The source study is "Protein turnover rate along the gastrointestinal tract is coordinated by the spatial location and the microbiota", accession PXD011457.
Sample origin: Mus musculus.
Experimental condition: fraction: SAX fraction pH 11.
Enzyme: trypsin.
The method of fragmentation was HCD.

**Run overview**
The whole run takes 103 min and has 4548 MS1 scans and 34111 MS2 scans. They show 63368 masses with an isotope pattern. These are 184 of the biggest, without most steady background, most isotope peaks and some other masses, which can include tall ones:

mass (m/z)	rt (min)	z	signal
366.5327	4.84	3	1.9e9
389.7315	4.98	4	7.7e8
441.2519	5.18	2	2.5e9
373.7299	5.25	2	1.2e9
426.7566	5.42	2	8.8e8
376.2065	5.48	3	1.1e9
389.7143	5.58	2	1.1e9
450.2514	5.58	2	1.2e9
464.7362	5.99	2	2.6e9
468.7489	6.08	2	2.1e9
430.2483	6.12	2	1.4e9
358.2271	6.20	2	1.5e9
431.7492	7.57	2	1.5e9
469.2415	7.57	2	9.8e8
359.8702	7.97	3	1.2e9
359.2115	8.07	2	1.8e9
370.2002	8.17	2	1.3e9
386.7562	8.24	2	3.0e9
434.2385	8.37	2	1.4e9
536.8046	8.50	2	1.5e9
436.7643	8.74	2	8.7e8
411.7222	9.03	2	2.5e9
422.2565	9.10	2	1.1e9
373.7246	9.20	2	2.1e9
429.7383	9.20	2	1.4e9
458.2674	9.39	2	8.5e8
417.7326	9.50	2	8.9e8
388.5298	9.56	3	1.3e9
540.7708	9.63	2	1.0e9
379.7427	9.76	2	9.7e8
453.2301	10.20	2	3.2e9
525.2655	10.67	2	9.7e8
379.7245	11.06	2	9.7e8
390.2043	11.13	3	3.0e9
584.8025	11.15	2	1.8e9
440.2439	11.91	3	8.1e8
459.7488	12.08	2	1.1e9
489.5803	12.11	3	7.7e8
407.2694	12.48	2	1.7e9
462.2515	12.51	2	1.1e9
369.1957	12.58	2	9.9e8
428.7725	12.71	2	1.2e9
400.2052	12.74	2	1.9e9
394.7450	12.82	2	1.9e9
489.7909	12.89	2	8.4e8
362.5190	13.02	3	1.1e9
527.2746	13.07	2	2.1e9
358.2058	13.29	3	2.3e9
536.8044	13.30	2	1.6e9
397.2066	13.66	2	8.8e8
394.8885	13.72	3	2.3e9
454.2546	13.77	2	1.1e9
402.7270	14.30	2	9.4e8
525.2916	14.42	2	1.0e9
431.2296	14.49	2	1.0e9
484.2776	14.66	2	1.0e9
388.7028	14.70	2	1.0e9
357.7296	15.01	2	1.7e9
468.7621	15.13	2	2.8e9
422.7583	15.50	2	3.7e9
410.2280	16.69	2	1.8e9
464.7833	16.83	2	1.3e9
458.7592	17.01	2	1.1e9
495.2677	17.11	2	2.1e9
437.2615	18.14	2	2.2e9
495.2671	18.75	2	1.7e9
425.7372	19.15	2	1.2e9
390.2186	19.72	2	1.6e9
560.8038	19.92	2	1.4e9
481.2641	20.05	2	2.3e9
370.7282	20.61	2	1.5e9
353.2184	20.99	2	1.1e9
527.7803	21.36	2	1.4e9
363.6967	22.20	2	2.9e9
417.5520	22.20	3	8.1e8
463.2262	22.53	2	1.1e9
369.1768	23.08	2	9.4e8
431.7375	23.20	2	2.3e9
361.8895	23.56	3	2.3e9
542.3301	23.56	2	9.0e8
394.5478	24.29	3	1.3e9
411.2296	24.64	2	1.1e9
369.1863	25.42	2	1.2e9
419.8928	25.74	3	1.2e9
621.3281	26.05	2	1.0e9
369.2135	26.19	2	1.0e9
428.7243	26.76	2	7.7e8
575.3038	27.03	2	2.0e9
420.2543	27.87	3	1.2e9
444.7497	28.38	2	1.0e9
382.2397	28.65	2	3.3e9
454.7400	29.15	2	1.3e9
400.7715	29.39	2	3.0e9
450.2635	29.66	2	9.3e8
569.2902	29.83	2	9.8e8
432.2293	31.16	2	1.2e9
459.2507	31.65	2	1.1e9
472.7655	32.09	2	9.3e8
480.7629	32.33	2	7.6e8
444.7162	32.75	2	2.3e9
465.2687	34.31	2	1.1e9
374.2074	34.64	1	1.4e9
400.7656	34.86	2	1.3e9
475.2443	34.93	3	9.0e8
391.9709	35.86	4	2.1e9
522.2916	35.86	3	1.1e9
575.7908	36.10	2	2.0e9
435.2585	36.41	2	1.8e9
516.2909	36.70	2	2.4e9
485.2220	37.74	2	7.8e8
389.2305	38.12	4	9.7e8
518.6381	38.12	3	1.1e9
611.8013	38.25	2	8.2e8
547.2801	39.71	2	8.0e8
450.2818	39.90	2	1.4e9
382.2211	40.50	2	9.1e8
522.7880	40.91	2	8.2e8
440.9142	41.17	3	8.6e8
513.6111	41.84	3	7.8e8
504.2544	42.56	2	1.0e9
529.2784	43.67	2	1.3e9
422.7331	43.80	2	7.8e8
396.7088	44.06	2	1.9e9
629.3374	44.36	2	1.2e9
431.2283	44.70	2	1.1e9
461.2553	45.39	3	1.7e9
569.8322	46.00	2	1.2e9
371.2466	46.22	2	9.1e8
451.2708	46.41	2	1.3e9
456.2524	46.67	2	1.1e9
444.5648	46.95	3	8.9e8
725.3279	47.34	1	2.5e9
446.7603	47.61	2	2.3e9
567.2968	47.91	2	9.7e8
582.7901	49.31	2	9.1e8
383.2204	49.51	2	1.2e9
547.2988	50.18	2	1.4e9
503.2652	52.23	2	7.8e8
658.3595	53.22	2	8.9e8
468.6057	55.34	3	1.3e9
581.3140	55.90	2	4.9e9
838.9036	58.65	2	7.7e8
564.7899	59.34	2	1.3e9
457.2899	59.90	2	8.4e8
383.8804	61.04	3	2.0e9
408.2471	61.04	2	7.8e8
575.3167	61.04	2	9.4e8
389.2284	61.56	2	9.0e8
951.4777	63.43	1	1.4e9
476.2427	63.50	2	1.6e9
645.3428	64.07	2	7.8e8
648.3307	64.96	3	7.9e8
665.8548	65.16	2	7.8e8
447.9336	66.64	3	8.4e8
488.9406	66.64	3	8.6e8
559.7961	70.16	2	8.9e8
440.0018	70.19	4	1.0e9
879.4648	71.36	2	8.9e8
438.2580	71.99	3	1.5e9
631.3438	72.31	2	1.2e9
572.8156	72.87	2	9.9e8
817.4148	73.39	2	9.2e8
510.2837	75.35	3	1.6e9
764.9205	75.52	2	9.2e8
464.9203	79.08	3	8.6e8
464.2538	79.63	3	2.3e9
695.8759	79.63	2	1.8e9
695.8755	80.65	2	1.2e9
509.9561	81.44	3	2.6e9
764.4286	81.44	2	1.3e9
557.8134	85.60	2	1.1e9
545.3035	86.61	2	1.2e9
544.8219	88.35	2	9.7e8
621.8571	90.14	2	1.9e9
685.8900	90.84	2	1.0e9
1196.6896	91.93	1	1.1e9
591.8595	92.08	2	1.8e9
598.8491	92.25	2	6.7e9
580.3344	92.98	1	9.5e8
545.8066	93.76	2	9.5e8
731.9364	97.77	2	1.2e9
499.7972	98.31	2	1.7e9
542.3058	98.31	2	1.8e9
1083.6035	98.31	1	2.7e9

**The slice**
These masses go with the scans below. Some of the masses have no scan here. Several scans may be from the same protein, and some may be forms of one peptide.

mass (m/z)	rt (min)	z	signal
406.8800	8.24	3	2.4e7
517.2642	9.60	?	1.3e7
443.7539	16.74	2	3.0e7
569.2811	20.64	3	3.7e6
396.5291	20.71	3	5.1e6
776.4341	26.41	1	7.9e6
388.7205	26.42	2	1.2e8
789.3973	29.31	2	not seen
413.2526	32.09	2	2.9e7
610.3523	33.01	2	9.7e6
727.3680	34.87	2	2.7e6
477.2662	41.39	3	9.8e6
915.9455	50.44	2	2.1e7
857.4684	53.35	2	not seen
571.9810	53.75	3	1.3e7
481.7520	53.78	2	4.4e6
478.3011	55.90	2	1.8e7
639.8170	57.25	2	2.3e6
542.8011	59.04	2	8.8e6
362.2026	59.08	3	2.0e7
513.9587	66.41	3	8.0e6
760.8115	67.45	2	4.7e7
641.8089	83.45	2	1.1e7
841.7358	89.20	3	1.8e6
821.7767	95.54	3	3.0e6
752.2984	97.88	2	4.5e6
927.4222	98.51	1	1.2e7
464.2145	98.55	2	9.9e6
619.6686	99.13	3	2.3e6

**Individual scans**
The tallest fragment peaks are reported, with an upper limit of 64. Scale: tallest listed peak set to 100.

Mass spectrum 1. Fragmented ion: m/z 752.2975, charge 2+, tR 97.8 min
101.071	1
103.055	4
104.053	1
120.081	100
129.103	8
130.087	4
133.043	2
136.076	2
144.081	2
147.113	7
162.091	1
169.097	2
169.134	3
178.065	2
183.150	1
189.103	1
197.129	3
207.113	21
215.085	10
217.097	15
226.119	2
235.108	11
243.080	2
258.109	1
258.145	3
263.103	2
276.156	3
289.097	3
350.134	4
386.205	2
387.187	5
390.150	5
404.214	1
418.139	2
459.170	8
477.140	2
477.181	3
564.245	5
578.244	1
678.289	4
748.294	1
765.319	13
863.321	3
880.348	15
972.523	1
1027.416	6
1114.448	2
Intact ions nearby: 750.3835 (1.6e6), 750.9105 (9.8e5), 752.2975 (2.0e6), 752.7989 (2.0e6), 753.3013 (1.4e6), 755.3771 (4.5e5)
Candidates, best first: {"C(pyrocam)VFSFDSNC(cam)QEK": "75%", "something else": "25%"}
From: Leukotriene-B4 omega-hydroxylase 3 (Cyp4f14, Q9EP75) (or a close relative), if the peptide is right
Annotation:
147.113 → y1
276.156 → y2
404.214 → y3
564.245 → y4
678.289 → y5
765.319 → y6
880.348 → y7
1027.416 → y8
1114.448 → y9
243.080 → b2
390.150 → b3
477.181 → b4
129.103 → y1-H2O
130.087 → y1-NH3
258.145 → y2-H2O
386.205 → y3-H2O
387.187 → y3-NH3
748.294 → y6-NH3
863.321 → y7-NH3
459.170 → b4-H2O
215.085 → a2
207.113 → int(FS-CO)
217.097 → int(FS-H2O)
235.108 → int(FS)
258.109 → int(QE)
263.103 → int(FD)
289.097 → int(C(cam)Q)
350.134 → int(SFD)
418.139 → int(C(cam)QE)
477.140 → int(DSNC(cam))
101.071 → imm. Q
120.081 → imm. F
133.043 → imm. C(cam)

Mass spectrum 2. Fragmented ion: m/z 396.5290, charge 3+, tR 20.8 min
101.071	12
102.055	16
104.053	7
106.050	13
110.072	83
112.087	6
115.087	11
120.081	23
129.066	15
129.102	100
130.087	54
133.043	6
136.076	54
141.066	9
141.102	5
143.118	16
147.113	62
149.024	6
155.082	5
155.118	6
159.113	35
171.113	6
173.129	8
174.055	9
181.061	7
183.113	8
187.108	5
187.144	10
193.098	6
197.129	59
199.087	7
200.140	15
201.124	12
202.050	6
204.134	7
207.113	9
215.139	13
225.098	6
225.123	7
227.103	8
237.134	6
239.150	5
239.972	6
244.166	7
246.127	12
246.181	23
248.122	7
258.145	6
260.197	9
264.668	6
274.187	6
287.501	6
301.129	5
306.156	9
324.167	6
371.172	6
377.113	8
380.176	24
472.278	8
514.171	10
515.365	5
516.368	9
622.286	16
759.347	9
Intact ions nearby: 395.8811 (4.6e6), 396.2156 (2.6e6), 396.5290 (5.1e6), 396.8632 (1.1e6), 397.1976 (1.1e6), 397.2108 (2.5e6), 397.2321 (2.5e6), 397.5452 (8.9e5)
Candidates, best first: {"ELSVHSC(cam)EVK": "90%"}
From: WD repeat-containing protein 11 (Wdr11, Q8K1X1)
Annotation:
147.113 → y1
246.181 → y2
622.286 → y5
759.347 → y6
380.176 → y6++
129.102 → y1-H2O
130.087 → y1-NH3
371.172 → y6-H2O++
225.123 → b2-H2O
102.055 → a1
215.139 → a2
306.156 → int(SVH-H2O)
324.167 → int(SVH)
377.113 → int(SC(cam)E)
514.171 → int(HSC(cam)E)
110.072 → imm. H
133.043 → imm. C(cam)

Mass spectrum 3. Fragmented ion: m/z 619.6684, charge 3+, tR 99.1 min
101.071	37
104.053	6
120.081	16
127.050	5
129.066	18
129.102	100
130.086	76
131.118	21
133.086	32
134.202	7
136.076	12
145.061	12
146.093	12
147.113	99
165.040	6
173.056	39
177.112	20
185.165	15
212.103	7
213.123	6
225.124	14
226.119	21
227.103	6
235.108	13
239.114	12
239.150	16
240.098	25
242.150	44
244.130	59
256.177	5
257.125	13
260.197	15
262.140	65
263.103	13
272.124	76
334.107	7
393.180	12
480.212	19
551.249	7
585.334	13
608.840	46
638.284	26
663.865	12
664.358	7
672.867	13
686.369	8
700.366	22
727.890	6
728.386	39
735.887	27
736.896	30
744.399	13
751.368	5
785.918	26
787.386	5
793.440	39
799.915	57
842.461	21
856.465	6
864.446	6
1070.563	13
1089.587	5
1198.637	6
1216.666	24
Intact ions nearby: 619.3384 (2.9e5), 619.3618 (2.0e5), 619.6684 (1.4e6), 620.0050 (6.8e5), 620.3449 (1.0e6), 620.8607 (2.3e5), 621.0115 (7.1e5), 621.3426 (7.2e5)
Candidates, best first: {"DGVLQQPVRLLSASMDK": "99%"}
From: Elongator complex protein 2 (Elp2, Q91WG4)
Annotation:
147.113 → y1
262.140 → y2
393.180 → y3
480.212 → y4
551.249 → y5
638.284 → y6
751.368 → y7
864.446 → y8
1216.666 → y11
608.840 → y11++
672.867 → y12++
736.896 → y13++
793.440 → y14++
173.056 → b2
272.124 → b3
129.102 → y1-H2O
130.086 → y1-NH3
663.865 → y12-H2O++
664.358 → y12-NH3++
727.890 → y13-H2O++
728.386 → y13-NH3++
145.061 → a2
244.130 → a3
226.119 → int(QP)
242.150 → int(LQ)
256.177 → int(VR)
257.125 → int(QQ)
334.107 → int(SMD)
101.071 → imm. Q
104.053 → imm. M

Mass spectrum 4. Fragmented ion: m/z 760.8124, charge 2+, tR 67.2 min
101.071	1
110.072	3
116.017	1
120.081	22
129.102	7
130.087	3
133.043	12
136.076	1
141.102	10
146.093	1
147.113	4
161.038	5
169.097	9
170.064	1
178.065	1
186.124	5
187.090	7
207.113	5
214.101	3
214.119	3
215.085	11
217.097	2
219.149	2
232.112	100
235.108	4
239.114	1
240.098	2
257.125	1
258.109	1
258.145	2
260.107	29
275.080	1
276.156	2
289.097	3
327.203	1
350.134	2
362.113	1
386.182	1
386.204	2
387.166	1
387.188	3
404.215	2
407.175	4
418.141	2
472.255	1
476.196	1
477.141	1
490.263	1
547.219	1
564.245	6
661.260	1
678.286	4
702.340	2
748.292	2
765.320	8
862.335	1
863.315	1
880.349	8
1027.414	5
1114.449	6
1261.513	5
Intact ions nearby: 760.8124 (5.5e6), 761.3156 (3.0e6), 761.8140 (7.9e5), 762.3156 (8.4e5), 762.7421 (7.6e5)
Candidates, best first: {"C(cam)VFSFDSNC(cam)QEK": "99%"}
From: Leukotriene-B4 omega-hydroxylase 3 (Cyp4f14, Q9EP75) (or a close relative)
Annotation:
147.113 → y1
276.156 → y2
404.215 → y3
564.245 → y4
678.286 → y5
765.320 → y6
880.349 → y7
1027.414 → y8
1114.449 → y9
1261.513 → y10
260.107 → b2
407.175 → b3
129.102 → y1-H2O
130.087 → y1-NH3
258.145 → y2-H2O
386.204 → y3-H2O
387.188 → y3-NH3
547.219 → y4-NH3
661.260 → y5-NH3
748.292 → y6-NH3
862.335 → y7-H2O
863.315 → y7-NH3
476.196 → b4-H2O
133.043 → a1
232.112 → a2
207.113 → int(FS-CO)
217.097 → int(FS-H2O)
235.108 → int(FS)
240.098 → int(QE-H2O)
258.109 → int(QE)
275.080 → int(NC(cam))
289.097 → int(C(cam)Q)
350.134 → int(SFD)
362.113 → int(SNC(cam))
418.141 → int(C(cam)QE)
477.141 → int(DSNC(cam))
101.071 → imm. Q
120.081 → imm. F

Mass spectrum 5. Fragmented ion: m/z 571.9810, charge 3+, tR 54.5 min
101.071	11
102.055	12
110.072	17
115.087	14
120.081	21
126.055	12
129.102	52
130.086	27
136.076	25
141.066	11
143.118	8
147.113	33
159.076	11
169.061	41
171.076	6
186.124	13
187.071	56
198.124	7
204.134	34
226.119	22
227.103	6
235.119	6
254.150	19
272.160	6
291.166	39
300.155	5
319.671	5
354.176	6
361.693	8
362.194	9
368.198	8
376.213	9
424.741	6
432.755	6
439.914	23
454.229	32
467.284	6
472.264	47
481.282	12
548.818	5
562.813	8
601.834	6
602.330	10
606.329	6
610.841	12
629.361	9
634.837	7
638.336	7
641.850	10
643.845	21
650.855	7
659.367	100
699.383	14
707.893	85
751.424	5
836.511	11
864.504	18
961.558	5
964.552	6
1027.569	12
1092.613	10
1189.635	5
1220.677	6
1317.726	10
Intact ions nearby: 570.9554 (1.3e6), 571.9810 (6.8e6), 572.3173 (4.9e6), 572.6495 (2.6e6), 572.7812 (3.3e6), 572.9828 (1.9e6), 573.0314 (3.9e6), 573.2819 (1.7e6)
Candidates, best first: {"EGIPPQQQRLIYSGK": "99%"}
From: Ubiquitin-like protein NEDD8 (Nedd8, P29595)
Annotation:
147.113 → y1
204.134 → y2
291.166 → y3
454.229 → y4
964.552 → y8
1092.613 → y9
1220.677 → y10
610.841 → y10++
1317.726 → y11
659.367 → y11++
707.893 → y12++
472.264 → y12+++
187.071 → b2
300.155 → b3
129.102 → y1-H2O
130.086 → y1-NH3
186.124 → y2-H2O
601.834 → y10-H2O++
602.330 → y10-NH3++
650.855 → y11-NH3++
699.383 → y12-NH3++
169.061 → b2-H2O
102.055 → a1
159.076 → a2
272.160 → a3
198.124 → int(PQ-CO)
226.119 → int(PQ)
354.176 → int(PQQ)
638.336 → int(PQQQR)
751.424 → int(PQQQRL)
101.071 → imm. Q
136.076 → imm. Y

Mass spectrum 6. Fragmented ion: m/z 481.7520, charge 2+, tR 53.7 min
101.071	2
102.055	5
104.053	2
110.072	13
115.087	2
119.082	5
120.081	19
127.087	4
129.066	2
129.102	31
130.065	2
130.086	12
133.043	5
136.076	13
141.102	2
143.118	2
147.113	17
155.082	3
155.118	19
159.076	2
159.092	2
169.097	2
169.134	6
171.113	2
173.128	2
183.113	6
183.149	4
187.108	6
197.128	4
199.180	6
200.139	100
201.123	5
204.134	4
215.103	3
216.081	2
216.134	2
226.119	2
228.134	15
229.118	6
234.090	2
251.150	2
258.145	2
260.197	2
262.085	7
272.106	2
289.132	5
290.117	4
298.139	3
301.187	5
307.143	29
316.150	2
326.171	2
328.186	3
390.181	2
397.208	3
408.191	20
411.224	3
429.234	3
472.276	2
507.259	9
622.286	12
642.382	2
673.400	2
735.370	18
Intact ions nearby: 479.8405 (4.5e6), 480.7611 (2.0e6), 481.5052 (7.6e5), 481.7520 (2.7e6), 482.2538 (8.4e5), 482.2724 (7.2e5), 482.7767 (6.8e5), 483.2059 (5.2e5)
Candidates, best first: {"(cam)-GLLDVTC(cam)K": "70%", "something else": "30%"}
From: S-phase kinase-associated protein 1 (Skp1, Q9WTX5), if the peptide is right
Annotation:
147.113 → y1
307.143 → y2
408.191 → y3
507.259 → y4
622.286 → y5
735.370 → y6
228.134 → b2
129.102 → y1-H2O
130.086 → y1-NH3
289.132 → y2-H2O
290.117 → y2-NH3
390.181 → y3-H2O
200.139 → a2
173.128 → int(VT-CO)
183.113 → int(VT-H2O)
187.108 → int(DV-CO)
201.123 → int(VT)
215.103 → int(DV)
229.118 → int(LD)
234.090 → int(TC(cam)-CO)
262.085 → int(TC(cam))
298.139 → int(DVT-H2O)
316.150 → int(DVT)
328.186 → int(LDV)
429.234 → int(LDVT)
133.043 → imm. C(cam)

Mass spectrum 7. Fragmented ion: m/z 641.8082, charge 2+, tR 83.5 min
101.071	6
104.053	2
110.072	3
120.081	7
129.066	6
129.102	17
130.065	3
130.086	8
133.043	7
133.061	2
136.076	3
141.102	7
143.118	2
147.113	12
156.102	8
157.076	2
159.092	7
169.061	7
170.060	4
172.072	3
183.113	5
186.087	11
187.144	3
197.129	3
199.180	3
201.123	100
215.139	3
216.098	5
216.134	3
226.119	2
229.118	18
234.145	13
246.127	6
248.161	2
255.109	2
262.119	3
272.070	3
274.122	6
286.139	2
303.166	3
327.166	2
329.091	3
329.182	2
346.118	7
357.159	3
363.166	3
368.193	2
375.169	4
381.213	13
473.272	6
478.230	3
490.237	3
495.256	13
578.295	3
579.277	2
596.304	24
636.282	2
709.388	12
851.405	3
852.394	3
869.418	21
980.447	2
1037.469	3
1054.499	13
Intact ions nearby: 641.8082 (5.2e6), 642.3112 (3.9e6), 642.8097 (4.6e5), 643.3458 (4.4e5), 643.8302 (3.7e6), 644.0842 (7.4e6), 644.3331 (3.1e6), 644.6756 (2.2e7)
Candidates, best first: {"DIGQC(cam)LTNFSK": "99%"}
From: Cytochrome P450 2C40 (Cyp2c40, P56657)
Annotation:
147.113 → y1
234.145 → y2
381.213 → y3
495.256 → y4
596.304 → y5
709.388 → y6
869.418 → y7
1054.499 → y9
229.118 → b2
286.139 → b3
129.102 → y1-H2O
130.086 → y1-NH3
216.134 → y2-H2O
478.230 → y4-NH3
578.295 → y5-H2O
579.277 → y5-NH3
851.405 → y7-H2O
852.394 → y7-NH3
980.447 → y8-NH3
490.237 → y8-H2O++
1037.469 → y9-NH3
201.123 → a2
186.087 → int(GQ)
187.144 → int(LT-CO)
197.129 → int(LT-H2O)
215.139 → int(LT)
216.098 → int(TN)
246.127 → int(C(cam)L-CO)
262.119 → int(NF)
274.122 → int(C(cam)L)
329.182 → int(LTN)
346.118 → int(GQC(cam))
357.159 → int(C(cam)LT-H2O)
363.166 → int(TNF)
375.169 → int(C(cam)LT)
101.071 → imm. Q
120.081 → imm. F
133.043 → imm. C(cam)

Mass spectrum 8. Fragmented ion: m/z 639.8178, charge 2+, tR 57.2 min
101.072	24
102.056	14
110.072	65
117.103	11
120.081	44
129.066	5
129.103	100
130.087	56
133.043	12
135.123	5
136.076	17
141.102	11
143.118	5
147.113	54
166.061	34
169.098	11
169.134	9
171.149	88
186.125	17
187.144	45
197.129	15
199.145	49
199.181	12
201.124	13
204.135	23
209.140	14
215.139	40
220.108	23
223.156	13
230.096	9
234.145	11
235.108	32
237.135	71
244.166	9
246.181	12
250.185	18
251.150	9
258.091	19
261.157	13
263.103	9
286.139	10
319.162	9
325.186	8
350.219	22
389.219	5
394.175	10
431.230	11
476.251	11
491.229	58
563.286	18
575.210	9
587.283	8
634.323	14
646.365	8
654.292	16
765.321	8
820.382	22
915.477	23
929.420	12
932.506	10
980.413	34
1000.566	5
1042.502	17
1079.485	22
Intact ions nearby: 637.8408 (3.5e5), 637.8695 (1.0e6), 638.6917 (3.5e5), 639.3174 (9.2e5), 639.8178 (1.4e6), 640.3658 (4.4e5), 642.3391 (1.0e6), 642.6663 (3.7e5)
Candidates, best first: {"VHLFQYPC(cam)SK": "99%"}
From: Echinoderm microtubule-associated protein-like 4 (Eml4, Q3UMY5)
Annotation:
147.113 → y1
234.145 → y2
394.175 → y3
491.229 → y4
654.292 → y5
929.420 → y7
1042.502 → y8
237.135 → b2
350.219 → b3
129.103 → y1-H2O
130.087 → y1-NH3
765.321 → y6-NH3
209.140 → a2
389.219 → int(LFQ)
101.072 → imm. Q
110.072 → imm. H
120.081 → imm. F
133.043 → imm. C(cam)
136.076 → imm. Y

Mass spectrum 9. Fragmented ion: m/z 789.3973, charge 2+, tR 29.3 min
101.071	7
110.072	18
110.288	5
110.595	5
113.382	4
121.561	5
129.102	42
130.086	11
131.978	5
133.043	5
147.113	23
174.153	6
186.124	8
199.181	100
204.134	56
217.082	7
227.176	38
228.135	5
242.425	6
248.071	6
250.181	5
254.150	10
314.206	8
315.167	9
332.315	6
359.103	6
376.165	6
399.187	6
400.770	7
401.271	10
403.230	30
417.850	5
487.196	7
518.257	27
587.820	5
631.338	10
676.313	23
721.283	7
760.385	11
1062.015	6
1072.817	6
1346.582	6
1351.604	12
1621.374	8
Candidates, best first: {"IISEC(cam)SKEIDAQGK": "99%"}
From: Mitochondrial import receptor subunit TOM70 (Tomm70, Q9CZW5)
Annotation:
147.113 → y1
204.134 → y2
403.230 → y4
518.257 → y5
631.338 → y6
760.385 → y7
1351.604 → y12
676.313 → y12++
227.176 → b2
314.206 → b3
129.102 → y1-H2O
130.086 → y1-NH3
186.124 → y2-H2O
315.167 → y3-NH3
199.181 → a2
217.082 → int(SE)
248.071 → int(C(cam)S)
376.165 → int(C(cam)SK)
101.071 → imm. Q
133.043 → imm. C(cam)

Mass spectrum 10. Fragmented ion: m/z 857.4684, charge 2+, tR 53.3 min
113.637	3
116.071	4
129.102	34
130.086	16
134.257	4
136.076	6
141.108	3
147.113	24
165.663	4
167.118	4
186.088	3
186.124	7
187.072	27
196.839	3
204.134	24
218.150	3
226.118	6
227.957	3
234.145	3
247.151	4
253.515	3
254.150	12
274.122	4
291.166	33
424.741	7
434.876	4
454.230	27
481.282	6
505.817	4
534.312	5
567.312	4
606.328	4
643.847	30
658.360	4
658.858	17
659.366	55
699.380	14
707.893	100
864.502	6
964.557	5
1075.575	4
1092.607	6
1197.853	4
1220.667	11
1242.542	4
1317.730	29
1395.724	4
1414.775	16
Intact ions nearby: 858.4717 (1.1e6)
The same neutral mass as scan 5, in a different charge state. Shared peaks include that scan's y3, y4, y8, y9, y10, y11, y11++ and y12++.
Candidates, best first: {"EGIPPQQQRLIYSGK": "99%"}
From: Ubiquitin-like protein NEDD8 (Nedd8, P29595)
Annotation:
147.113 → y1
204.134 → y2
291.166 → y3
454.230 → y4
567.312 → y5
964.557 → y8
1092.607 → y9
1220.667 → y10
1317.730 → y11
659.366 → y11++
1414.775 → y12
707.893 → y12++
187.072 → b2
129.102 → y1-H2O
130.086 → y1-NH3
186.124 → y2-H2O
699.380 → y12-NH3++
226.118 → int(PQ)
136.076 → imm. Y

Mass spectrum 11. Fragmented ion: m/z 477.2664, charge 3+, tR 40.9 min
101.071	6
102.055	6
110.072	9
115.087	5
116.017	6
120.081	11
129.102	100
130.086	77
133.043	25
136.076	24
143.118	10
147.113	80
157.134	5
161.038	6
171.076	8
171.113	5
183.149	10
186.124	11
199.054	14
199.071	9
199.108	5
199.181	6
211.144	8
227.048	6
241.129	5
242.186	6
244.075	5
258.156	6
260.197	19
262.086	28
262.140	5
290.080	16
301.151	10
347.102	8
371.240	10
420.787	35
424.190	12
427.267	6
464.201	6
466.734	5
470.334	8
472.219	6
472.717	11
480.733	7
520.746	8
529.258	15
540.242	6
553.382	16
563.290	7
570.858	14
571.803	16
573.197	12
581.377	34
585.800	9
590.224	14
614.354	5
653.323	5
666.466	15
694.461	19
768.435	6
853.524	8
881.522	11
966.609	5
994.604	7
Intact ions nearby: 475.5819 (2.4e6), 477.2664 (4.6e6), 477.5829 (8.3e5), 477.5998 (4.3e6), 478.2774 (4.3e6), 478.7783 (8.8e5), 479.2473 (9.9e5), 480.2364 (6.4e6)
Candidates, best first: {"C(cam)EGKDTRIPLLK": "99%"}
From: Lysophospholipase D GDPD1 (Gdpd1, Q9CRY7)
Annotation:
147.113 → y1
260.197 → y2
470.334 → y4
420.787 → y7++
570.858 → y10++
290.080 → b2
347.102 → b3
590.224 → b5
424.190 → b7++
480.733 → b8++
529.258 → b9++
585.800 → b10++
129.102 → y1-H2O
130.086 → y1-NH3
242.186 → y2-H2O
573.197 → b5-NH3
472.219 → b8-NH3++
520.746 → b9-NH3++
133.043 → a1
262.086 → a2
183.149 → int(IP-CO)
186.124 → int(GK)
211.144 → int(IP)
258.156 → int(TR)
301.151 → int(GKD)
371.240 → int(TRI)
102.055 → imm. E

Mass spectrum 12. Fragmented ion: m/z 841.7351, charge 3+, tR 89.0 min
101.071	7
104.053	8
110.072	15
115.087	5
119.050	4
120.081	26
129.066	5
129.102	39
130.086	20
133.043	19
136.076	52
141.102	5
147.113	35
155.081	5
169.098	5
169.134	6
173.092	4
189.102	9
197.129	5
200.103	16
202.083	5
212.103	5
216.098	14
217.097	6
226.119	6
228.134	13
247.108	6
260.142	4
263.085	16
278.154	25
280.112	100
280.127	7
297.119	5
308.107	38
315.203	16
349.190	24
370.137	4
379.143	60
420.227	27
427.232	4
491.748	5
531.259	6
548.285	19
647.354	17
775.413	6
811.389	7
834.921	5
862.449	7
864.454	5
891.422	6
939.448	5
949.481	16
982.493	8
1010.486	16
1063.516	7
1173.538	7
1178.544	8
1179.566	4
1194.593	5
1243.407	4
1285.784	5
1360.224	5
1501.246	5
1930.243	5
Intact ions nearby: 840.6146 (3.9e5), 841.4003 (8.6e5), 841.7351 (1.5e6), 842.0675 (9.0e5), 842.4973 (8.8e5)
Candidates, best first: {"C(cam)FALYRQAYTANNSSQVQAAMK selected as M+1": "65%", "C(cam)FALYRQAYTAN(deam)NSSQVQAAMK": "30%"}
The extra dalton could be deamidation or an isotope peak.
From: Mitochondrial import receptor subunit TOM70 (Tomm70, Q9CZW5)
Annotation (first sequence):
147.113 → y1
278.154 → y2
349.190 → y3
420.227 → y4
548.285 → y5
647.354 → y6
775.413 → y7
862.449 → y8
949.481 → y9
1063.516 → y10
308.107 → b2
379.143 → b3
811.389 → b6
939.448 → b7
1010.486 → b8
129.102 → y1-H2O
130.086 → y1-NH3
260.142 → y2-H2O
531.259 → y5-NH3
133.043 → a1
280.112 → a2
982.493 → a8
155.081 → int(TA-H2O)
173.092 → int(TA)
200.103 → int(QA)
202.083 → int(NS)
216.098 → int(SQ)
228.134 → int(QV)
427.232 → int(QVQA)
101.071 → imm. Q
104.053 → imm. M
120.081 → imm. F
136.076 → imm. Y

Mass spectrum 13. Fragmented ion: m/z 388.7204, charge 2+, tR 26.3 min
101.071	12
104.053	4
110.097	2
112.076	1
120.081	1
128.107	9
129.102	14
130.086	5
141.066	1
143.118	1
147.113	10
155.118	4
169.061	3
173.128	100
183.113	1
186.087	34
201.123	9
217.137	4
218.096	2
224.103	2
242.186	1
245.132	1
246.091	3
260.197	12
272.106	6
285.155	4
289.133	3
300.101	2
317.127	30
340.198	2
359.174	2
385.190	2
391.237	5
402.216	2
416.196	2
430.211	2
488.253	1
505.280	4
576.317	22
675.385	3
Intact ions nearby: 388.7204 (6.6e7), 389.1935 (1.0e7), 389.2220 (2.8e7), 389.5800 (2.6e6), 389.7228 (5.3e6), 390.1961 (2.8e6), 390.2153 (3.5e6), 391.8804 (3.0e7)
Candidates, best first: {"TVANMIK": "99%"}
From: S-phase kinase-associated protein 1 (Skp1, Q9WTX5)
Annotation:
147.113 → y1
260.197 → y2
391.237 → y3
505.280 → y4
576.317 → y5
675.385 → y6
201.123 → b2
129.102 → y1-H2O
130.086 → y1-NH3
242.186 → y2-H2O
488.253 → y4-NH3
183.113 → b2-H2O
173.128 → a2
186.087 → int(AN)
217.137 → int(MI-CO)
218.096 → int(NM-CO)
245.132 → int(MI)
246.091 → int(NM)
285.155 → int(VAN)
317.127 → int(ANM)
359.174 → int(NMI)
416.196 → int(VANM)
430.211 → int(ANMI)
104.053 → imm. M

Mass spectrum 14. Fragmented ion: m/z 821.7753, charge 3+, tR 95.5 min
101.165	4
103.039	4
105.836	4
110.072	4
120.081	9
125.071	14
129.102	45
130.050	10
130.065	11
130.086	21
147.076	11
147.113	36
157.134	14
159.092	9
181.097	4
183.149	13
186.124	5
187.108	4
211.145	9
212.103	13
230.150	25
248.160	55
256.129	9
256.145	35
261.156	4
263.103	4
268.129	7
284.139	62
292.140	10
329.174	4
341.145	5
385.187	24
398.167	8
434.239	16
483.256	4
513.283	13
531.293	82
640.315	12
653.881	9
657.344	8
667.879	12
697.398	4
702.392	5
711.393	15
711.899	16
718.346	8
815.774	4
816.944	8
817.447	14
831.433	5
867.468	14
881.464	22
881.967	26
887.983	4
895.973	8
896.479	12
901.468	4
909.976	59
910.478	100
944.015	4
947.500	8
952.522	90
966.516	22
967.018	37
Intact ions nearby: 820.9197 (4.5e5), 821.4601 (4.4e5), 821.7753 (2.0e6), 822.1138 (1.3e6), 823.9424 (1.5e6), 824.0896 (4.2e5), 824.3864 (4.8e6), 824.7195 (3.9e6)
Candidates, best first: no reliable match

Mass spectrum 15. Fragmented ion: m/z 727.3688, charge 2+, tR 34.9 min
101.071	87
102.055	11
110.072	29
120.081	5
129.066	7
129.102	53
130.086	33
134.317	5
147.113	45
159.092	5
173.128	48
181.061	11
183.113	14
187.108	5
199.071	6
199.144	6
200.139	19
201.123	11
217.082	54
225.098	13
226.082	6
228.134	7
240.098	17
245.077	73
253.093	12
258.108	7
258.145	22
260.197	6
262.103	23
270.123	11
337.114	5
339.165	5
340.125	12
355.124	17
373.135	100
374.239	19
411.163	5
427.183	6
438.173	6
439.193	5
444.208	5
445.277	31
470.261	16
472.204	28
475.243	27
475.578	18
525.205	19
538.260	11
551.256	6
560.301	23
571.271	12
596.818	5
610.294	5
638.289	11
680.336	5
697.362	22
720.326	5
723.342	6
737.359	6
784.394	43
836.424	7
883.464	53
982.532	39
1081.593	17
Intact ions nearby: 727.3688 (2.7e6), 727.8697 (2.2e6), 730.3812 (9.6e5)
Candidates, best first: {"DEQVVVSHDANLK": "99%"}
From: Lysophospholipase D GDPD1 (Gdpd1, Q9CRY7)
Annotation:
147.113 → y1
260.197 → y2
374.239 → y3
445.277 → y4
560.301 → y5
697.362 → y6
784.394 → y7
883.464 → y8
982.532 → y9
1081.593 → y10
245.077 → b2
373.135 → b3
472.204 → b4
571.271 → b5
129.102 → y1-H2O
130.086 → y1-NH3
680.336 → y6-NH3
596.818 → y11-NH3++
355.124 → b3-H2O
217.082 → a2
444.208 → a4
187.108 → int(VS)
199.144 → int(VV)
200.139 → int(QV-CO)
225.098 → int(SH)
228.134 → int(QV)
240.098 → int(EQ-H2O)
253.093 → int(HD)
258.108 → int(EQ)
340.125 → int(SHD)
411.163 → int(SHDA)
438.173 → int(HDAN)
439.193 → int(VSHD)
101.071 → imm. Q
102.055 → imm. E
110.072 → imm. H

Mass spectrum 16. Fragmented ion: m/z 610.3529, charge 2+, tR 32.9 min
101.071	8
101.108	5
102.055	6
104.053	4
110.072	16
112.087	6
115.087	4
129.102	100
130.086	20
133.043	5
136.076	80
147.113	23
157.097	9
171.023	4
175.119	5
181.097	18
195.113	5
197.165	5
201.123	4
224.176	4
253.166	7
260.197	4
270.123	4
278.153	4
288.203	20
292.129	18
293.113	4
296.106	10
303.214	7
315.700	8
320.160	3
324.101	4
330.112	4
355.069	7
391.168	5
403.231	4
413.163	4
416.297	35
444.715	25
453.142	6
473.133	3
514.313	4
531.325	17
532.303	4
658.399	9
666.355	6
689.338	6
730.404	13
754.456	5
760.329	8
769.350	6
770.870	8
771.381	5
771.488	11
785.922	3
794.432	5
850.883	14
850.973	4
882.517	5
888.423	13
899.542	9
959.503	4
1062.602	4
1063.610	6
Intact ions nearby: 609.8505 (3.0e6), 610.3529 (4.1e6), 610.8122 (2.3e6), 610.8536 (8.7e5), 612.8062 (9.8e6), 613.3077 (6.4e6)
Candidates, best first: {"GVYQINRQIK selected as M+1": "99%"}
From: Echinoderm microtubule-associated protein-like 4 (Eml4, Q3UMY5)
Annotation:
147.113 → y1
260.197 → y2
658.399 → y5
771.488 → y6
899.542 → y7
1062.602 → y8
157.097 → b2
320.160 → b3
959.503 → b8
130.086 → y1-NH3
754.456 → y6-NH3
882.517 → y7-NH3
129.102 → a2
292.129 → int(YQ)
101.071 → imm. Q
101.108 → imm. K
112.087 → imm. R-NH3
136.076 → imm. Y
1063.610 → y8 13C

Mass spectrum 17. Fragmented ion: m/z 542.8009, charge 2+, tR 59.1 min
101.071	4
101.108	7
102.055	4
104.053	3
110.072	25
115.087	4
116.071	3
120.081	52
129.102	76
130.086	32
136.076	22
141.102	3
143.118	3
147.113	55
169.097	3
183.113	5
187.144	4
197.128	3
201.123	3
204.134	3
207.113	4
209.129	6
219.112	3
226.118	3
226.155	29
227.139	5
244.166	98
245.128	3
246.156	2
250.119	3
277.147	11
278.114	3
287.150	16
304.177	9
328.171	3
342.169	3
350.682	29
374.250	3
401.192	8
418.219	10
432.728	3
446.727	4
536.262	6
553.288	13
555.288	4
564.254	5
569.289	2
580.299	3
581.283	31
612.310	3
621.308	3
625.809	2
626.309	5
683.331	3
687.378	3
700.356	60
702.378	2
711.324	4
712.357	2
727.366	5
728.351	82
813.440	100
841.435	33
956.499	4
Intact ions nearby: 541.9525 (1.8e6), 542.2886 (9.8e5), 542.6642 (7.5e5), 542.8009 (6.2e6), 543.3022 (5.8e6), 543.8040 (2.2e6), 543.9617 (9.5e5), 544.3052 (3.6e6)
Candidates, best first: {"FRNYFIPK": "99%"}
From: Cytochrome P450 2C40 (Cyp2c40, P56657) (or a close relative)
Annotation:
147.113 → y1
244.166 → y2
304.177 → b2
418.219 → b3
581.283 → b4
728.351 → b5
841.435 → b6
129.102 → y1-H2O
130.086 → y1-NH3
226.155 → y2-H2O
227.139 → y2-NH3
287.150 → b2-NH3
401.192 → b3-NH3
564.254 → b4-NH3
711.324 → b5-NH3
553.288 → a4
700.356 → a5
813.440 → a6
250.119 → int(NY-CO)
278.114 → int(NY)
101.108 → imm. K
120.081 → imm. F
136.076 → imm. Y

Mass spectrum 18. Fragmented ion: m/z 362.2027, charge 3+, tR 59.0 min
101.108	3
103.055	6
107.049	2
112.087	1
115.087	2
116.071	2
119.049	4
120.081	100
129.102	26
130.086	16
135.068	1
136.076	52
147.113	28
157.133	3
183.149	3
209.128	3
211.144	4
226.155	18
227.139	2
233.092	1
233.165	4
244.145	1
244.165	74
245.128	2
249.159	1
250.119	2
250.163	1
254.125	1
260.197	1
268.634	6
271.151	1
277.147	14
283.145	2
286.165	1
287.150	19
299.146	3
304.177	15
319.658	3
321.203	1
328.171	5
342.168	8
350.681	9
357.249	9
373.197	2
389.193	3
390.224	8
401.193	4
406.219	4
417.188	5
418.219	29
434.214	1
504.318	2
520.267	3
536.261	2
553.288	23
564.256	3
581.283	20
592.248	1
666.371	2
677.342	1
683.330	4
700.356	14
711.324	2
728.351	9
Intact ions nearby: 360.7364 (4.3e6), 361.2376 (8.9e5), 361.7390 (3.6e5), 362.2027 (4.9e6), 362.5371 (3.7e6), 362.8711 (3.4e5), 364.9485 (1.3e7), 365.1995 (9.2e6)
Same neutral mass as scan 17, in a different charge state and at about the same time. Recurring here: scan 17's b2, b3, b4, b5, y1 and y2.
Candidates, best first: {"FRNYFIPK": "99%"}
From: Cytochrome P450 2C40 (Cyp2c40, P56657) (or a close relative)
Annotation:
147.113 → y1
244.165 → y2
357.249 → y3
504.318 → y4
304.177 → b2
418.219 → b3
581.283 → b4
728.351 → b5
129.102 → y1-H2O
130.086 → y1-NH3
226.155 → y2-H2O
227.139 → y2-NH3
286.165 → b2-H2O
287.150 → b2-NH3
401.193 → b3-NH3
564.256 → b4-NH3
711.324 → b5-NH3
390.224 → a3
553.288 → a4
700.356 → a5
183.149 → int(IP-CO)
211.144 → int(IP)
271.151 → int(RN)
434.214 → int(RNY)
101.108 → imm. K
112.087 → imm. R-NH3
120.081 → imm. F
136.076 → imm. Y

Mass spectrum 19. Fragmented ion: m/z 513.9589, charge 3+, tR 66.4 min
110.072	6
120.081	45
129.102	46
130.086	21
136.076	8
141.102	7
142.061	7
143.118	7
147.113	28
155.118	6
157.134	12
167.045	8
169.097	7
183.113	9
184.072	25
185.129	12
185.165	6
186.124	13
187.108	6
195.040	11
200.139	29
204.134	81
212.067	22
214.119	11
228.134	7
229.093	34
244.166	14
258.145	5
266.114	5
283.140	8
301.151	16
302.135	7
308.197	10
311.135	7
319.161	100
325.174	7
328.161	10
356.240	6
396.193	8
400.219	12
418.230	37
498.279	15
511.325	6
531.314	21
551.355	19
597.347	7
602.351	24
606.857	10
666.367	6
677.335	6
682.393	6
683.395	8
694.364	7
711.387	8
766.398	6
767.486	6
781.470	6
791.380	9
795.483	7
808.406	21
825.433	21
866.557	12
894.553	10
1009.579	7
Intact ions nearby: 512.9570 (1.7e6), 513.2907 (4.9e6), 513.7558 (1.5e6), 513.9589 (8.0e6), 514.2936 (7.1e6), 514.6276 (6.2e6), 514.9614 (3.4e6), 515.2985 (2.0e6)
Candidates, best first: {"NNVGRGINIALVN(deam)GK": "99%"}
From: Protein FAM3C (Fam3c, Q91VU0)
Annotation:
147.113 → y1
204.134 → y2
319.161 → y3
418.230 → y4
531.314 → y5
602.351 → y6
606.857 → y12++
229.093 → b2
328.161 → b3
711.387 → b7
825.433 → b8
129.102 → y1-H2O
130.086 → y1-NH3
186.124 → y2-H2O
187.108 → y2-NH3
301.151 → y3-H2O
302.135 → y3-NH3
400.219 → y4-H2O
212.067 → b2-NH3
311.135 → b3-NH3
694.364 → b7-NH3
808.406 → b8-NH3
683.395 → a7
157.134 → int(IA-CO)
185.129 → int(IA)
200.139 → int(IN-CO)
214.119 → int(NV)
228.134 → int(IN)

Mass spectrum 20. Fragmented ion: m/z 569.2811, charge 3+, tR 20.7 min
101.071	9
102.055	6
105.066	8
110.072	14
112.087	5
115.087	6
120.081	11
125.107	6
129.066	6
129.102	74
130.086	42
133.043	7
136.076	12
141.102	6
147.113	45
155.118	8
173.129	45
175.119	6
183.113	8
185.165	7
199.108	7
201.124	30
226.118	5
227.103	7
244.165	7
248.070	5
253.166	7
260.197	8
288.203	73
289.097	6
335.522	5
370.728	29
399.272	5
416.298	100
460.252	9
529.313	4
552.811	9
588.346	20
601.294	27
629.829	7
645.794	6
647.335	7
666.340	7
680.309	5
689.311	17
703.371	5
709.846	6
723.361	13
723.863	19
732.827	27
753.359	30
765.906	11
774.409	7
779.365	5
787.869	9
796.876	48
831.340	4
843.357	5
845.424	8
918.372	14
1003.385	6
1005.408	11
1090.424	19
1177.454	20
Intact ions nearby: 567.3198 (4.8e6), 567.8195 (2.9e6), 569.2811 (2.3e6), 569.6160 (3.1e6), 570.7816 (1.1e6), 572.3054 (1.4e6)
Candidates, best first: {"LSSC(cam)QAREADGDLRK": "99%"}
From: Poly(ADP-ribose) glycohydrolase (Parg, O88622)
Annotation:
147.113 → y1
416.298 → y3
588.346 → y5
703.371 → y6
774.409 → y7
629.829 → y11++
709.846 → y12++
753.359 → y13++
796.876 → y14++
201.124 → b2
129.102 → y1-H2O
130.086 → y1-NH3
399.272 → y3-NH3
787.869 → y14-H2O++
183.113 → b2-H2O
173.129 → a2
248.070 → int(SC(cam))
289.097 → int(C(cam)Q)
101.071 → imm. Q
102.055 → imm. E
112.087 → imm. R-NH3
133.043 → imm. C(cam)

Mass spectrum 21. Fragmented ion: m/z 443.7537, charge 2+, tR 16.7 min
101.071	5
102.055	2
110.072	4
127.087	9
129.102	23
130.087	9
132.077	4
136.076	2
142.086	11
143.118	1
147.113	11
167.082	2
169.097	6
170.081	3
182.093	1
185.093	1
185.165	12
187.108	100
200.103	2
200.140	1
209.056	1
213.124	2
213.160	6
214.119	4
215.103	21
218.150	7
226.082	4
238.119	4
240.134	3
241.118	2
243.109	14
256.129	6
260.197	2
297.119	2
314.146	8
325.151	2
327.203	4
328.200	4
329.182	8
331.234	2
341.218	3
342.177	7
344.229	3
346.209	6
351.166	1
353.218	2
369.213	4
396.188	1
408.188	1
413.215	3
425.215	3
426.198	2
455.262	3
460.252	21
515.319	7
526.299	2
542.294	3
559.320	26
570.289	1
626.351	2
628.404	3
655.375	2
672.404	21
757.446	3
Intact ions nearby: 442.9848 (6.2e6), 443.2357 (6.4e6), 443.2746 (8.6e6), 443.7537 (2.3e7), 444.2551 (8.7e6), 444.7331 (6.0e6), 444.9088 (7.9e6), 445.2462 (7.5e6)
Candidates, best first: {"DVIVNQAK": "99%"}
From: Echinoderm microtubule-associated protein-like 4 (Eml4, Q3UMY5)
Annotation:
147.113 → y1
218.150 → y2
346.209 → y3
460.252 → y4
559.320 → y5
672.404 → y6
215.103 → b2
129.102 → y1-H2O
130.087 → y1-NH3
200.140 → y2-H2O
328.200 → y3-H2O
329.182 → y3-NH3
542.294 → y5-NH3
655.375 → y6-NH3
187.108 → a2
185.165 → int(VI-CO)
200.103 → int(QA)
213.160 → int(VI)
214.119 → int(VN)
243.109 → int(NQ)
314.146 → int(NQA)
327.203 → int(IVN)
342.177 → int(VNQ)
413.215 → int(VNQA)
455.262 → int(IVNQ)
101.071 → imm. Q

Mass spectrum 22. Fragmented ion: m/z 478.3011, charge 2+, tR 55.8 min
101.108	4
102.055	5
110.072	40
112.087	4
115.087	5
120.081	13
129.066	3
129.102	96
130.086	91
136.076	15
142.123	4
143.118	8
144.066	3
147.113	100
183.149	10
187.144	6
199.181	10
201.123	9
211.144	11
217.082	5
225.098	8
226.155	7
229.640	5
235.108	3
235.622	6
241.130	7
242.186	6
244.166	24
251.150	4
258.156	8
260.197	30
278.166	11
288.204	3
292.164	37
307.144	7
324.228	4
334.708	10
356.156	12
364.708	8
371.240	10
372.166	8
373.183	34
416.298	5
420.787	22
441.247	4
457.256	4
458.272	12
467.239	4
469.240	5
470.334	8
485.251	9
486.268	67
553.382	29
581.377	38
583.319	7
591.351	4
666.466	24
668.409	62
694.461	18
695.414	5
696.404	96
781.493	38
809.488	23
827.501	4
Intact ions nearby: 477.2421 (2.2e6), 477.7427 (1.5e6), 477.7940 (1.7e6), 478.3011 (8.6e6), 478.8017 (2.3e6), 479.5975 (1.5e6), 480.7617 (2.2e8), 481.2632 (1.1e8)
Compared with scan 11, this peptide measures about 474.19 Da lighter. The peaks in common include scan 11's y1, y2, y4 and y7++. Moved by the same mass, divided by the ion's charge: scan 11's b9++ to 292.164 (b5++ here).
Candidates, best first: {"DTRIPLLK": "99%"}
From: Lysophospholipase D GDPD1 (Gdpd1, Q9CRY7)
Annotation:
147.113 → y1
260.197 → y2
470.334 → y4
420.787 → y7++
217.082 → b2
373.183 → b3
486.268 → b4
583.319 → b5
292.164 → b5++
696.404 → b6
809.488 → b7
129.102 → y1-H2O
130.086 → y1-NH3
242.186 → y2-H2O
356.156 → b3-NH3
469.240 → b4-NH3
458.272 → a4
668.409 → a6
781.493 → a7
183.149 → int(IP-CO)
211.144 → int(IP)
258.156 → int(TR)
324.228 → int(IPL)
371.240 → int(TRI)
101.108 → imm. K
112.087 → imm. R-NH3

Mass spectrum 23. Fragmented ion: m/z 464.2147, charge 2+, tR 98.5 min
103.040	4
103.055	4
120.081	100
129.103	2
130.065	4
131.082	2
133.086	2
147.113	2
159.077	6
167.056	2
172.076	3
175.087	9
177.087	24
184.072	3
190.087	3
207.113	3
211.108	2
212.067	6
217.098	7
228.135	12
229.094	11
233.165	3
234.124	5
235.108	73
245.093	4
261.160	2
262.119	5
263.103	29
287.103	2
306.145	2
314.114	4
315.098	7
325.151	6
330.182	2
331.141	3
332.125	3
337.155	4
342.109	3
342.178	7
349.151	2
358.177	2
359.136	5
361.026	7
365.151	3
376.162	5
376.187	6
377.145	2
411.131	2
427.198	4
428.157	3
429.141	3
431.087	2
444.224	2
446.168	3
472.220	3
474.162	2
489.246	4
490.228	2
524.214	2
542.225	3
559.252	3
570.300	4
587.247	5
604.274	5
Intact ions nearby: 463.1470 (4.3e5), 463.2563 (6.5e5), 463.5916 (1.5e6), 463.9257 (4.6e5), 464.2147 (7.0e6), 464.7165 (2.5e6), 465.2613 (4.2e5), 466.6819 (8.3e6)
Candidates, best first: {"DFLNNFSA": "98%"}
From: Lysophospholipase D GDPD1 (Gdpd1, Q9CRY7)
Annotation:
177.087 → y2
263.103 → b2
376.187 → b3
490.228 → b4
604.274 → b5
159.077 → y2-H2O
306.145 → y3-H2O
245.093 → b2-H2O
358.177 → b3-H2O
472.220 → b4-H2O
587.247 → b5-NH3
235.108 → a2
228.135 → int(LN)
229.094 → int(NN)
233.165 → int(FL-CO)
234.124 → int(NF-CO)
261.160 → int(FL)
262.119 → int(NF)
331.141 → int(NFS-H2O)
342.178 → int(LNN)
349.151 → int(NFS)
376.162 → int(NNF)
489.246 → int(FLNN)
120.081 → imm. F

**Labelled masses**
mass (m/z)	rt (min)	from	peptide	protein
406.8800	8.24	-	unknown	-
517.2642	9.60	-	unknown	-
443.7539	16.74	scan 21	DVIVNQAK	Eml4
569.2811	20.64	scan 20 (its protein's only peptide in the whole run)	LSSC(cam)QAREADGDLRK	Parg (rests on one peptide)
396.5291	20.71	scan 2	ELSVHSC(cam)EVK	Wdr11
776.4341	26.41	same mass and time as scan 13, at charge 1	TVANMIK	Skp1
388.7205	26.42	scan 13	TVANMIK	Skp1
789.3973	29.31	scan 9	IISEC(cam)SKEIDAQGK	Tomm70
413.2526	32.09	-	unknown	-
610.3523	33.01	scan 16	GVYQINRQIK selected as M+1	Eml4
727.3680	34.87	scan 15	DEQVVVSHDANLK	Gdpd1
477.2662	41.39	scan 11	C(cam)EGKDTRIPLLK	Gdpd1
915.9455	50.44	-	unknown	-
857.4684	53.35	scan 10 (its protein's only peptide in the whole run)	EGIPPQQQRLIYSGK	Nedd8 (rests on one peptide)
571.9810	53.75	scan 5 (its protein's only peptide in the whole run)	EGIPPQQQRLIYSGK	Nedd8 (rests on one peptide)
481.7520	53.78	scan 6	(cam)-GLLDVTC(cam)K (uncertain)	Skp1, if the peptide is right
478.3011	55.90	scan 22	DTRIPLLK	Gdpd1
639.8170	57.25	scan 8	VHLFQYPC(cam)SK	Eml4
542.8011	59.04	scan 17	FRNYFIPK	Cyp2c40 (or a close relative)
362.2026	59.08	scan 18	FRNYFIPK	Cyp2c40 (or a close relative)
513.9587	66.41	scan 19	NNVGRGINIALVN(deam)GK	Fam3c
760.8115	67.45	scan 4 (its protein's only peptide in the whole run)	C(cam)VFSFDSNC(cam)QEK	Cyp4f14 (or a close relative) (rests on one peptide)
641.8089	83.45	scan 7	DIGQC(cam)LTNFSK	Cyp2c40
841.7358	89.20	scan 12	C(cam)FALYRQAYTANNSSQVQAAMK selected as M+1 (uncertain)	Tomm70
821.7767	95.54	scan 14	unknown	-
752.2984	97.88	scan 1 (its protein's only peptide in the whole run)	C(pyrocam)VFSFDSNC(cam)QEK (uncertain)	Cyp4f14 (or a close relative), if the peptide is right (rests on one peptide)
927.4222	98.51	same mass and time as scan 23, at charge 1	DFLNNFSA	Gdpd1
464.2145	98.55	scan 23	DFLNNFSA	Gdpd1
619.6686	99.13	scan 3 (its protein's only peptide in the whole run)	DGVLQQPVRLLSASMDK	Elp2 (rests on one peptide)

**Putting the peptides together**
- Scans 7, 17 and 18: 2 peptides of Cytochrome P450 2C40 (Cyp2c40, P56657). These scans cover residues 49-59 and 376-383 of its 491 residues. 1 of the peptides could also come from a close relative.
- Scans 8, 16 and 21: 3 peptides of Echinoderm microtubule-associated protein-like 4 (Eml4, Q3UMY5). These scans cover residues 217-224, 508-517 and 824-833 of its 988 residues.
- Scans 9 and 12: 2 peptides of Mitochondrial import receptor subunit TOM70 (Tomm70, Q9CZW5). These scans cover residues 316-329 and 445-466 of its 611 residues.
- Scans 11, 15, 22 and 23: 4 peptides of Lysophospholipase D GDPD1 (Gdpd1, Q9CRY7). These scans cover residues 80-92, 126-137 and 307-314 of its 314 residues.